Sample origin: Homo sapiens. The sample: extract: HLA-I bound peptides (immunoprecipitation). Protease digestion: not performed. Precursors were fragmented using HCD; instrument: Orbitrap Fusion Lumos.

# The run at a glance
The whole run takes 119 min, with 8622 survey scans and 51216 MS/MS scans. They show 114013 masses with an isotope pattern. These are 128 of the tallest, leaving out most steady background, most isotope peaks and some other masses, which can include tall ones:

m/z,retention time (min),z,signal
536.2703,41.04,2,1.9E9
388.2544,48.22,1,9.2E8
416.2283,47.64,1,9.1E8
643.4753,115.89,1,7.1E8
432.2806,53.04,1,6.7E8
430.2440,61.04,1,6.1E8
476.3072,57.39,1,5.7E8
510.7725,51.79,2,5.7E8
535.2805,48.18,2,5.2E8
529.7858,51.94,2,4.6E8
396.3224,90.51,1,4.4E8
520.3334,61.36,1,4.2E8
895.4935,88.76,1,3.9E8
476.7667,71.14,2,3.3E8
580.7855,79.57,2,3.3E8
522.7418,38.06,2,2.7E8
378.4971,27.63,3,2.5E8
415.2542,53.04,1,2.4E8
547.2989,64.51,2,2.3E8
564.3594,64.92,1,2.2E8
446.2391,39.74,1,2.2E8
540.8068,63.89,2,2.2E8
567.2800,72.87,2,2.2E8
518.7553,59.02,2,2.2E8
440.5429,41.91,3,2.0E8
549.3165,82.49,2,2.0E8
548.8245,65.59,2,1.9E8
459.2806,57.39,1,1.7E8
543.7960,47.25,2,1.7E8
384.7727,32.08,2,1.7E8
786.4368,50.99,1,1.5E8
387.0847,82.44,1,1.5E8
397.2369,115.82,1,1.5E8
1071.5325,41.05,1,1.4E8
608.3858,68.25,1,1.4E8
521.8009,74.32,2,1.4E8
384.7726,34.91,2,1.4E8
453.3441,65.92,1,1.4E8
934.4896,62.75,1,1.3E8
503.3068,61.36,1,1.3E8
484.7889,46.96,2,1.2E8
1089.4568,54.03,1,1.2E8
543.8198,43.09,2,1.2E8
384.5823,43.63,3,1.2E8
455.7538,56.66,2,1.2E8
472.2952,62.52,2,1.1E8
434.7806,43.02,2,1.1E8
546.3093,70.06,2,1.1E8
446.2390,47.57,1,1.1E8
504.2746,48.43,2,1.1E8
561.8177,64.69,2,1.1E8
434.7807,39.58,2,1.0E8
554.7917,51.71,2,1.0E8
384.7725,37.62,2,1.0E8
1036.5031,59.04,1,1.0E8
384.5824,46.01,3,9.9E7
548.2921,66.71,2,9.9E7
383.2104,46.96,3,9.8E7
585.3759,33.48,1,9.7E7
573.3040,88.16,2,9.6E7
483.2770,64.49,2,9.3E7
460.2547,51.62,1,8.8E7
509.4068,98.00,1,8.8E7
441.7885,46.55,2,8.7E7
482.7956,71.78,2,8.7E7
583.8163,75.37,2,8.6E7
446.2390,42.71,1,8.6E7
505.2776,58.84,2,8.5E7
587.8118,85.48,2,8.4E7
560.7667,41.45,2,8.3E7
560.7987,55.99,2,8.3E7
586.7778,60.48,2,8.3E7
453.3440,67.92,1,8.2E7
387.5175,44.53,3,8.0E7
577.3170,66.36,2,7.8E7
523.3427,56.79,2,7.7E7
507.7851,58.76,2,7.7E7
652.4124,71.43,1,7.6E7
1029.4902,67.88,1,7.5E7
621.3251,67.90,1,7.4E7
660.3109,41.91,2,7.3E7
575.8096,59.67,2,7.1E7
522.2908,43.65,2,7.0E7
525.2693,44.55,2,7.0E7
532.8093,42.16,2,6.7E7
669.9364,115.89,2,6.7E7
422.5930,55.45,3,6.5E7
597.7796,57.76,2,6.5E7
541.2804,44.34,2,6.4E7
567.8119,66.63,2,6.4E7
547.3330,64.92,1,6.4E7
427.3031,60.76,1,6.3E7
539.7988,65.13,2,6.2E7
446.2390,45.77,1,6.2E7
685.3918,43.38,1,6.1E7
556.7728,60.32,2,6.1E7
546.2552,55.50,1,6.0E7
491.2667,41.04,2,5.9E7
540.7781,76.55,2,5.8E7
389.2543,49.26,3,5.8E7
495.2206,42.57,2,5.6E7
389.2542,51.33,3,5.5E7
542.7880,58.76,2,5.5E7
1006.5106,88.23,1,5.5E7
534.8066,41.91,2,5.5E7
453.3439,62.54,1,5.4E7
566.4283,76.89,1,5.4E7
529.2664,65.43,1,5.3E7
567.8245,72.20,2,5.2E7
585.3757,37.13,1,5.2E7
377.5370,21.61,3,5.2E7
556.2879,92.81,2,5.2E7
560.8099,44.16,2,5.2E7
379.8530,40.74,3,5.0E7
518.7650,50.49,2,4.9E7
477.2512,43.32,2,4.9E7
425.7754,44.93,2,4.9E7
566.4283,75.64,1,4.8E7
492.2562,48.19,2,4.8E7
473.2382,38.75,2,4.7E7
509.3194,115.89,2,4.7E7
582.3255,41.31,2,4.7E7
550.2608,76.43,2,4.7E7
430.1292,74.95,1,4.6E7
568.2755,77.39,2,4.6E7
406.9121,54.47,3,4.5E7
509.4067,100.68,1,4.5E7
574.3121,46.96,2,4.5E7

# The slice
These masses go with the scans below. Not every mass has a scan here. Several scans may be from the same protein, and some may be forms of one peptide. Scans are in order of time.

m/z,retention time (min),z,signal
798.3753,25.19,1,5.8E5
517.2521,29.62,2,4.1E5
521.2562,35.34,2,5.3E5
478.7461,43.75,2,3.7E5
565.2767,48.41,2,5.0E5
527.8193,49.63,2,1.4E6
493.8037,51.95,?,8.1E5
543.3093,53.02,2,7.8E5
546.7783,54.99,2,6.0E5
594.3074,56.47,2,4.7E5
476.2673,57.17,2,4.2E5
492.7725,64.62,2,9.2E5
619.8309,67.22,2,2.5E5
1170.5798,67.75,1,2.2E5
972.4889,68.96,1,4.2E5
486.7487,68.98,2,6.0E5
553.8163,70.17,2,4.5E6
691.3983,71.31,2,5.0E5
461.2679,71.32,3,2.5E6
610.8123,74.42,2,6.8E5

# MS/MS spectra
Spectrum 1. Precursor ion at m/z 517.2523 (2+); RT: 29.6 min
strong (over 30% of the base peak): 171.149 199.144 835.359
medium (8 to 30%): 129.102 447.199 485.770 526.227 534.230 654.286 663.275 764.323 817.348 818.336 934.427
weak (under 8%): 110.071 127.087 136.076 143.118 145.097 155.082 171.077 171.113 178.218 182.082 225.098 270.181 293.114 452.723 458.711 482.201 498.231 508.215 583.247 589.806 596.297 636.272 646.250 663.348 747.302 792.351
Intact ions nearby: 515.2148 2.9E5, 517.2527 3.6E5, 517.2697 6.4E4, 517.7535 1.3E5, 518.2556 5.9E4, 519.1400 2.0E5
Peak identities:
ion	m/z
y1 +Y	182.08
y3 +HQ	447.20
y4 +S	534.23
y5 +E	663.28
y6 +T	764.32
y7 +A	835.36
y8 +V	934.43
b2 +VV	199.14
b3 +A	270.18
y2-NH3	293.11
y5-NH3	646.25
y6-NH3	747.30
y7-H2O	817.35
y7-NH3	818.34
y8-H2O²⁺	458.71
a2	171.15
int(VA-CO)	143.12
int(VA)	171.11
int(SH)	225.10
int(ESHQ)	482.20
Imm-H	110.07
Imm-Y	136.08
Best candidate: VVATESHQY
Match confidence: 99%
Source protein: E3 ubiquitin-protein ligase RNF10 (RNF10, Q8N5U6)

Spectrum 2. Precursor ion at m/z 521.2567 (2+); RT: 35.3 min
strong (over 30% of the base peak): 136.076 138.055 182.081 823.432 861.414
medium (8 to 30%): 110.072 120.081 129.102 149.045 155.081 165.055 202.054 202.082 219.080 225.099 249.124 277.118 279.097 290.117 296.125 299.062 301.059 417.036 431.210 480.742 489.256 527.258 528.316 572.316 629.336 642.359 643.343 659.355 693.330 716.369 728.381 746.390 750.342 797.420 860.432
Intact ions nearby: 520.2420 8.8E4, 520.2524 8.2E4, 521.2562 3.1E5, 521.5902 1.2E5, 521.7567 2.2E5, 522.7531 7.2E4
Peak identities:
ion	m/z
y1 +Y	182.08
y2 +N	296.13
y8	823.43
b2 +AM[Oxidation]	219.08
b3 +A	290.12
b7	659.36
b8 +S	746.39
b9 +N	860.43
y2-NH3	279.10
b2-CH4SO	155.08
b8-H2O	728.38
prec-CH4SO²⁺	489.26
int(SN)	202.08
Imm-Y	136.08
Best candidate: AM[Oxidation]AKAGLSNY
Match confidence: 99%
Source protein: Glucose-6-phosphate exchanger SLC37A4 (SLC37A4, O43826)

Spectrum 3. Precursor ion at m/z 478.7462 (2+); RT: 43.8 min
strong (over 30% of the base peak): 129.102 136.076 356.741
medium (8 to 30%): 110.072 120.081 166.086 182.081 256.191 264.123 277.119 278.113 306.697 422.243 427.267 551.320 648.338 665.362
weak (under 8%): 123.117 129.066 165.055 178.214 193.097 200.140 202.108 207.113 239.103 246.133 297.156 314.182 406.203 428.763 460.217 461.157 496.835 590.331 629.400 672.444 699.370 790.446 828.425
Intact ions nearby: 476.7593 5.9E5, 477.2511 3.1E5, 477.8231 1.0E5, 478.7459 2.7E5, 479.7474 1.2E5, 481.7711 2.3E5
Peak identities:
ion	m/z
y1 +Y	182.08
y2 +G	239.10
y5 +AKI	551.32
y6 +N	665.36
y7 +Y	828.43
b2 +GA	129.07
y6-NH3	648.34
y7-NH3²⁺	406.20
int(NAK)	314.18
int(NAKI)	427.27
Imm-Y	136.08
Best candidate: GAYNAKIGY
Match confidence: 99%
Source protein: Actin-related protein 6 (ACTR6, Q9GZN1)

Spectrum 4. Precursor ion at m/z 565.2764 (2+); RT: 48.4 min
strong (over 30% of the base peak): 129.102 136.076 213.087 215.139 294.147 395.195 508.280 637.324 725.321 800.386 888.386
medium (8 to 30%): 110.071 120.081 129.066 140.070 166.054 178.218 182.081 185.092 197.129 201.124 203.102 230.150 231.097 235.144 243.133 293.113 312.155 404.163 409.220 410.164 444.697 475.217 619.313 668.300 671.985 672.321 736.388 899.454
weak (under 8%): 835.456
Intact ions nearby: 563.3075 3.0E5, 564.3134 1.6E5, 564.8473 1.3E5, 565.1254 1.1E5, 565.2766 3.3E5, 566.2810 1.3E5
Peak identities:
ion	m/z
y1 +M[Oxidation]	166.05
y2 +K	294.15
y3 +T	395.20
y4 +L	508.28
y5 +E	637.32
y6 +Y	800.39
y7 +V	899.45
b2 +ET	231.10
y2-CH4SO	230.15
y5-H2O	619.31
y6-CH4SO	736.39
y7-CH4SO	835.46
b2-H2O	213.09
b3-H2O	312.16
b4-H2O	475.22
a2	203.10
int(LT-H2O)	197.13
int(TV)	201.12
int(LT)	215.14
int(EL)	243.13
int(YE)	293.11
Imm-Y	136.08
Best candidate: ETVYELTKM[Oxidation]
Match confidence: 99%
Source protein: Mothers against decapentaplegic homolog 1 (SMAD1, Q15797)

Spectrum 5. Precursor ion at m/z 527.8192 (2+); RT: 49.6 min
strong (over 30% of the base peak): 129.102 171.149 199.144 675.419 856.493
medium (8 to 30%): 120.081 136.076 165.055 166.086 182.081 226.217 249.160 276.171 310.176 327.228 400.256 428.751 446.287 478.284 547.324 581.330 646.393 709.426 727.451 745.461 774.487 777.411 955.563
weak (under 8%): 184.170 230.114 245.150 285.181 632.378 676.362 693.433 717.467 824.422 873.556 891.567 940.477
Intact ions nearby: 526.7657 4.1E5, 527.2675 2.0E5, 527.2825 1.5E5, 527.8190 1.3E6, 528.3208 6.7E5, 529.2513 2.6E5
Peak identities:
ion	m/z
y1 +Y	182.08
y2 +K	310.18
y5 +GTL	581.33
y6 +K	709.43
y7 +F	856.49
y7²⁺	428.75
y8 +V	955.56
y8²⁺	478.28
b2 +VV	199.14
b6	632.38
b7 +L	745.46
b8 +K	873.56
b7-H2O	727.45
a2	171.15
a7	717.47
int(FK)	276.17
int(KGTL)	400.26
Imm-F	120.08
Imm-Y	136.08
Best candidate: VVFKGTLKY
Match confidence: 99%
Source protein: Cholesteryl ester transfer protein (CETP, P11597)

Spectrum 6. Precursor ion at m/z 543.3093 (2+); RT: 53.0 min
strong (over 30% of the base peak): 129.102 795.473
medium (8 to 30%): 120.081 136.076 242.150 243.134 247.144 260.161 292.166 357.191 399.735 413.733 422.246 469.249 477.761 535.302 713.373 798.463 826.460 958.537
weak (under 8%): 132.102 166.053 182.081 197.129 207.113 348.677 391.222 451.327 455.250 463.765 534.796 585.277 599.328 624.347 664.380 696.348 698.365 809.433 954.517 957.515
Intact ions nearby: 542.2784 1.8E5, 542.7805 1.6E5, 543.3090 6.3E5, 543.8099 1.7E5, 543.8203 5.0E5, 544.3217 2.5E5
Peak identities:
ion	m/z
y1 +I	132.10
y2 +Q	260.16
y5 +HNI	624.35
y8 +YGL	957.52
b2 +KY	292.17
b5 +GLH	599.33
b6 +N	713.37
b6²⁺	357.19
b7 +I	826.46
b7²⁺	413.73
b8 +Q	954.52
b8²⁺	477.76
y2-H2O	242.15
y2-NH3	243.13
b6-NH3	696.35
b6-NH3²⁺	348.68
b7-NH3	809.43
b8-NH3²⁺	469.25
a7	798.46
prec-NH3²⁺	534.80
Imm-Y	136.08
Best candidate: KYGLHNIQI
Match confidence: 99%
Source protein: Cholesteryl ester transfer protein (CETP, P11597)

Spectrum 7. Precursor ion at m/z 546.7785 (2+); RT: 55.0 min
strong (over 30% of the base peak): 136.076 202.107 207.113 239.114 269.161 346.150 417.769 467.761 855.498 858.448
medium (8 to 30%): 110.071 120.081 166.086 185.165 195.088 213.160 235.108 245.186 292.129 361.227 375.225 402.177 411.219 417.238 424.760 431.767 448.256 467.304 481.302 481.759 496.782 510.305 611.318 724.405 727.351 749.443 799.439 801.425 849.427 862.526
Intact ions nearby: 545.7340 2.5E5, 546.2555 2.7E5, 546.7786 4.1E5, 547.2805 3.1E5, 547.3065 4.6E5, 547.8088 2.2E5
Peak identities:
ion	m/z
y2 +HI	269.16
y4 +IQ	510.31
y6 +YQ	801.43
y7 +G	858.45
b2 +AY	235.11
b3 +G	292.13
a2	207.11
Imm-H	110.07
Imm-Y	136.08
Best candidate: AYGYQIQHI
Match confidence: 99%
Source protein: Nuclear receptor subfamily 1 group I member 3 (NR1I3, Q14994)

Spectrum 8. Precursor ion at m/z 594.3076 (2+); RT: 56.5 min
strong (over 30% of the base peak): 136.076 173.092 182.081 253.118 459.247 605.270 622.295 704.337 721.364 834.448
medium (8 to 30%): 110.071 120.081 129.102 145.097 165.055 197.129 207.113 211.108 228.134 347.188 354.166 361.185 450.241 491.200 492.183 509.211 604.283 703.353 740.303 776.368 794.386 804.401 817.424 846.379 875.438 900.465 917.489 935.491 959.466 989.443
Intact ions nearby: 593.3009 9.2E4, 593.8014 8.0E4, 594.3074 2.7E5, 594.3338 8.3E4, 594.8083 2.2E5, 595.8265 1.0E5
Peak identities:
ion	m/z
y1 +Y	182.08
y2 +A	253.12
y3 +T	354.17
b4	509.21
b5 +I	622.30
b6 +V	721.36
b6²⁺	361.19
b7 +I	834.45
b8 +T	935.49
b4-H2O	491.20
b4-NH3	492.18
b5-H2O	604.28
b5-NH3	605.27
b6-H2O	703.35
b6-NH3	704.34
b7-NH3	817.42
b8-H2O	917.49
b8-H2O²⁺	459.25
int(TA-CO)	145.10
int(TA)	173.09
Imm-H	110.07
Imm-Y	136.08
Best candidate: QQHDIVITAY
Match confidence: 99%
Source protein: Aldo-keto reductase family 1 member D1 (AKR1D1, P51857)

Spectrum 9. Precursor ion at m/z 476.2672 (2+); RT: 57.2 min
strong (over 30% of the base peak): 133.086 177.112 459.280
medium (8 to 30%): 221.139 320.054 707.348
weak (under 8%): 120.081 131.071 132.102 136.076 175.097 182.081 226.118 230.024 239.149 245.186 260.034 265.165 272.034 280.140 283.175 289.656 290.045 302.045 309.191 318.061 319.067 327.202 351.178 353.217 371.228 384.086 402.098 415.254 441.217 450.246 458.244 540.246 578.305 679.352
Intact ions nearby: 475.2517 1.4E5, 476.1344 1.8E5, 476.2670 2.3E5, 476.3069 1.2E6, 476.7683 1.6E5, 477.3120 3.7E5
Peak identities:
ion	m/z
y1 +L	132.10
y2 +L	245.19
b3 +AHA	280.14
b4 +A	351.18
b5 +V	450.25
b6 +Q	578.31
b6²⁺	289.66
b7 +E	707.35
a7	679.35
Best candidate: AHAAVQELL
Match confidence: 90%
Source protein: Serine/threonine-protein kinase 11-interacting protein (STK11IP, Q8N1F8)

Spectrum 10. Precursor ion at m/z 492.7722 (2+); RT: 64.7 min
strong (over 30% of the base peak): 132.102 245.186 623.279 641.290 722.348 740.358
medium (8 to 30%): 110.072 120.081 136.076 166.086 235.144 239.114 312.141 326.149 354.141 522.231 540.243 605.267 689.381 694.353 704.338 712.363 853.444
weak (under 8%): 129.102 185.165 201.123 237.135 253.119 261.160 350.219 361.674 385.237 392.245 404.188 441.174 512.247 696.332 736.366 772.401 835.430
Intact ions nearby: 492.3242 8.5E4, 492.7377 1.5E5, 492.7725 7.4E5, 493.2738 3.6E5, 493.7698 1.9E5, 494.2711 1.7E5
Peak identities:
ion	m/z
y1 +L	132.10
y2 +L	245.19
b2 +TH	239.11
b3 +D	354.14
b4 +S	441.17
b5 +V	540.24
b6 +T	641.29
b7 +V	740.36
b8 +L	853.44
b5-H2O	522.23
b6-H2O	623.28
b6-H2O²⁺	312.14
b7-H2O	722.35
b7-H2O²⁺	361.67
b8-H2O	835.43
a3	326.15
a5	512.25
a7	712.36
int(VT)	201.12
Imm-H	110.07
Best candidate: THDSVTVLL
Match confidence: 99%
Source protein: Uridine diphosphate glucose pyrophosphatase NUDT14 (NUDT14, O95848)

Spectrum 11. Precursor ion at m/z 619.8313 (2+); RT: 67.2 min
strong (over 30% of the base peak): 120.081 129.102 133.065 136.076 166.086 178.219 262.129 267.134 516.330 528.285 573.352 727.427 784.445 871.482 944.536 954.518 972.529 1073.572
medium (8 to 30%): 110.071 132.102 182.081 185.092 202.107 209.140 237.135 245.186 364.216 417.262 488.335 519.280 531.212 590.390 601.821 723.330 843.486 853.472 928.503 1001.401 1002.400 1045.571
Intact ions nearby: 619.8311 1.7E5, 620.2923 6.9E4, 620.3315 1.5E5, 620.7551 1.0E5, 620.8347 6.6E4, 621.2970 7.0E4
Peak identities:
ion	m/z
y1 +F	166.09
y2 +T	267.13
y8	723.33
b3 +RLF	417.26
b4 +V	516.33
b5 +G	573.35
b7 +PG	727.43
b7²⁺	364.22
b8 +G	784.45
b9 +S	871.48
b10 +T	972.53
b11 +T	1073.57
b9-H2O	853.47
b10-H2O	954.52
b11-H2O²⁺	528.29
a4	488.34
a9	843.49
a10	944.54
Imm-F	120.08
Best candidate: RLFVGPGGSTTF
Match confidence: 99%
Source protein: EEIG family member 2 (EEIG2, Q5T8I3)

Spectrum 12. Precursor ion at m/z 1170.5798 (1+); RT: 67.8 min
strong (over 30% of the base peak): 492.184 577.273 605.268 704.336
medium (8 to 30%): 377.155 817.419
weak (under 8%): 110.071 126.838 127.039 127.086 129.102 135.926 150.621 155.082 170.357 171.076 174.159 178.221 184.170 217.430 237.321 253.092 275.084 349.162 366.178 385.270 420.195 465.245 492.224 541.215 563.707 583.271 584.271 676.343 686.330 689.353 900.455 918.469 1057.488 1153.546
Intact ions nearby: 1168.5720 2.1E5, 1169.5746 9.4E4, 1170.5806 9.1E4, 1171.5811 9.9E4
Compared with scan 8, this peptide measures about 17.03 Da lighter. Shifted by that mass: scan 8's b4 to 492.18, b5 to 605.27, b6 to 704.34, b7 to 817.42, b8 to 918.47.
Peak identities:
ion	m/z
b3 +[Gln->pyro-Glu]-QQH	377.16
b4 +D	492.18
b5 +I	605.27
b6 +V	704.34
b7 +I	817.42
b8 +T	918.47
b6-H2O	686.33
b8-H2O	900.46
a3	349.16
a5	577.27
a6	676.34
prec-NH3	1153.55
int(HD)	253.09
int(HDI)	366.18
int(HDIV)	465.25
Imm-H	110.07
Best candidate: [Gln->pyro-Glu]-QQHDIVITAY
Match confidence: 99%
Source protein: Aldo-keto reductase family 1 member D1 (AKR1D1, P51857)

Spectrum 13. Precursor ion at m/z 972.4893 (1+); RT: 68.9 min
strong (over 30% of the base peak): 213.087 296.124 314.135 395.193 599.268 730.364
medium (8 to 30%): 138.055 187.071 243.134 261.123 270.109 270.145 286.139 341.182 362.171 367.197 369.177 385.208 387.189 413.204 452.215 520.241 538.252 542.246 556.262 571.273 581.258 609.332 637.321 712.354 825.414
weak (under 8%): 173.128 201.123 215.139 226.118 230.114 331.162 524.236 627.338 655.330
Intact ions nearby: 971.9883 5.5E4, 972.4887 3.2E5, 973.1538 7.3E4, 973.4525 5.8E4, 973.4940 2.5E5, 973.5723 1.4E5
Peak identities:
ion	m/z
y7	730.36
b2 +EL	243.13
b5 +PDT	556.26
b6 +V	655.33
b7 +G	712.35
b5-H2O	538.25
b6-H2O	637.32
a2	215.14
a6	627.34
Best candidate: ELPDTVGEL
Match confidence: 90%
Source protein: E3 ubiquitin-protein ligase LRSAM1 (LRSAM1, Q6UWE0)

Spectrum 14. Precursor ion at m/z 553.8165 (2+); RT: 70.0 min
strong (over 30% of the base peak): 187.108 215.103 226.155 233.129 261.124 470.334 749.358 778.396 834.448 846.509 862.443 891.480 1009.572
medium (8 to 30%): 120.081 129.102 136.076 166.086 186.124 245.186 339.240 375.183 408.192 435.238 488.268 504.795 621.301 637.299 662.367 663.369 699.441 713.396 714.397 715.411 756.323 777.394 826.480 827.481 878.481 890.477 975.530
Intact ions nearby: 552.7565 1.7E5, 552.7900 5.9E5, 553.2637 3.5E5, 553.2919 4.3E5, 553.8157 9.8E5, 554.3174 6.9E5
Peak identities:
ion	m/z
y2 +LL	245.19
y4 +PK	470.33
y6 +TQ	699.44
y7 +F	846.51
y8 +Y	1009.57
b2 +PY	261.12
b3 +F	408.19
b5 +TQ	637.30
b7 +PK	862.44
b8 +L	975.53
b8²⁺	488.27
a2	233.13
a7	834.45
int(PK)	226.16
int(PKL)	339.24
Imm-F	120.08
Imm-Y	136.08
Best candidate: PYFTQPKLL
Match confidence: 99%
Source protein: Aldo-keto reductase family 1 member D1 (AKR1D1, P51857)
Likely co-fragmented peptide: DVIDNIM[Oxidation]RL (2+), giving b2 215.10, y3 435.24, y5 662.37, y6 777.39, y7 890.48

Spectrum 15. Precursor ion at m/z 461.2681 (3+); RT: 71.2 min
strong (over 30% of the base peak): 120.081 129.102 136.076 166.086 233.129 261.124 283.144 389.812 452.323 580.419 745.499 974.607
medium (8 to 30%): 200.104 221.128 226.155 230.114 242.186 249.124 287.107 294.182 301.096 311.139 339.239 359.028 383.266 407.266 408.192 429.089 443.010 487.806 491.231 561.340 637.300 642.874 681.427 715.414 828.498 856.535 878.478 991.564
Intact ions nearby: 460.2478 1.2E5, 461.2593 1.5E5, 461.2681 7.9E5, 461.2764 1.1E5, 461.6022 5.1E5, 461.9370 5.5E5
Compared with scan 14, the neutral mass is about 275.16 Da heavier. Shared peaks include that scan's b2, b3 and b5. Shifted by that mass: scan 14's y4 to 745.50 (y6 here), y6 to 974.61 (y8 here).
Peak identities:
ion	m/z
y1 +F	166.09
y2 +K	294.18
y3 +L	407.27
y6 +PKL	745.50
y8 +TQ	974.61
y8²⁺	487.81
y9²⁺ +F	561.34
y10²⁺ +Y	642.87
b2 +PY	261.12
b3 +F	408.19
b5 +TQ	637.30
y7-NH3	856.54
b4-H2O	491.23
a2	233.13
int(FT-CO)	221.13
int(PK)	226.16
int(TQ)	230.11
int(KL)	242.19
int(FT)	249.12
int(YF-CO)	283.14
int(YF)	311.14
int(PKL)	339.24
int(PKLL)	452.32
int(PKLLK)	580.42
Imm-F	120.08
Imm-Y	136.08
Best candidate: PYFTQPKLLKF
Match confidence: 99%
Source protein: Aldo-keto reductase family 1 member D1 (AKR1D1, P51857)

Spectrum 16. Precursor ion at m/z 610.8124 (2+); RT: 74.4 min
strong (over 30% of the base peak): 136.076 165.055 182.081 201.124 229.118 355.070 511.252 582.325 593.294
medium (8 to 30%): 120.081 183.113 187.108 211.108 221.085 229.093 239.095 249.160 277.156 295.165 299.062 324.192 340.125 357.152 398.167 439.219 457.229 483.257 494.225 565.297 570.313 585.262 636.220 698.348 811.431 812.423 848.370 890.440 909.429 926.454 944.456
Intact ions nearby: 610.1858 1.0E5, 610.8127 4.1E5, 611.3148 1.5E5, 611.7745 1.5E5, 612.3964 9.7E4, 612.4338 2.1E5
Peak identities:
ion	m/z
y1 +Y	182.08
y2 +L	295.17
b2 +EV	229.12
b4 +LD	457.23
b5 +I	570.31
b8 +QNN	926.45
y2-H2O	277.16
b2-H2O	211.11
b3-H2O	324.19
b4-H2O	439.22
b8-NH3	909.43
a2	201.12
int(QNN)	357.15
Imm-Y	136.08
Best candidate: EVLDIQNNLY
Match confidence: 99%
Source protein: NF-kappa-B inhibitor epsilon (NFKBIE, O00221)

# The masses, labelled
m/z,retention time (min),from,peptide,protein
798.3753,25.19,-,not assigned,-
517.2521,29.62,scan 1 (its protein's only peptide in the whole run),VVATESHQY,RNF10 (rests on one peptide)
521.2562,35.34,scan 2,AM[Oxidation]AKAGLSNY,SLC37A4
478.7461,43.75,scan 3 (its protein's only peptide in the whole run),GAYNAKIGY,ACTR6 (rests on one peptide)
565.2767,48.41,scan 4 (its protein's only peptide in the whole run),ETVYELTKM[Oxidation],SMAD1 (rests on one peptide)
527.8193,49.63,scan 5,VVFKGTLKY,CETP
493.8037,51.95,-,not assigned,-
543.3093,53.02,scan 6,KYGLHNIQI,CETP
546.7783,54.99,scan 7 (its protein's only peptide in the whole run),AYGYQIQHI,NR1I3 (rests on one peptide)
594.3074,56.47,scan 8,QQHDIVITAY,AKR1D1
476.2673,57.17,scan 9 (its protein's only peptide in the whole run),AHAAVQELL,STK11IP (rests on one peptide)
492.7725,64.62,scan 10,THDSVTVLL,NUDT14
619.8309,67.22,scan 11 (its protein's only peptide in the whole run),RLFVGPGGSTTF,EEIG2 (rests on one peptide)
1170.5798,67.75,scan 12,[Gln->pyro-Glu]-QQHDIVITAY,AKR1D1
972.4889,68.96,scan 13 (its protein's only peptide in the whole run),ELPDTVGEL,LRSAM1 (rests on one peptide)
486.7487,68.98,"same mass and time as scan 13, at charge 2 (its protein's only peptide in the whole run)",ELPDTVGEL,LRSAM1 (rests on one peptide)
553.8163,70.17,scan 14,PYFTQPKLL,AKR1D1
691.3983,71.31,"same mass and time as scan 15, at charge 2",PYFTQPKLLKF,AKR1D1
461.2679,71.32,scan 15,PYFTQPKLLKF,AKR1D1
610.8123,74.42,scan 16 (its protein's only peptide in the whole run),EVLDIQNNLY,NFKBIE (rests on one peptide)

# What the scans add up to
- Scans 5 and 6: 2 peptides of Cholesteryl ester transfer protein (CETP, P11597). These scans cover residues 73-81 and 108-116 of its 493 residues.
- Scans 8, 12, 14 and 15: 3 peptides of Aldo-keto reductase family 1 member D1 (AKR1D1, P51857). These scans cover residues 198-208 and 210-219 of its 326 residues.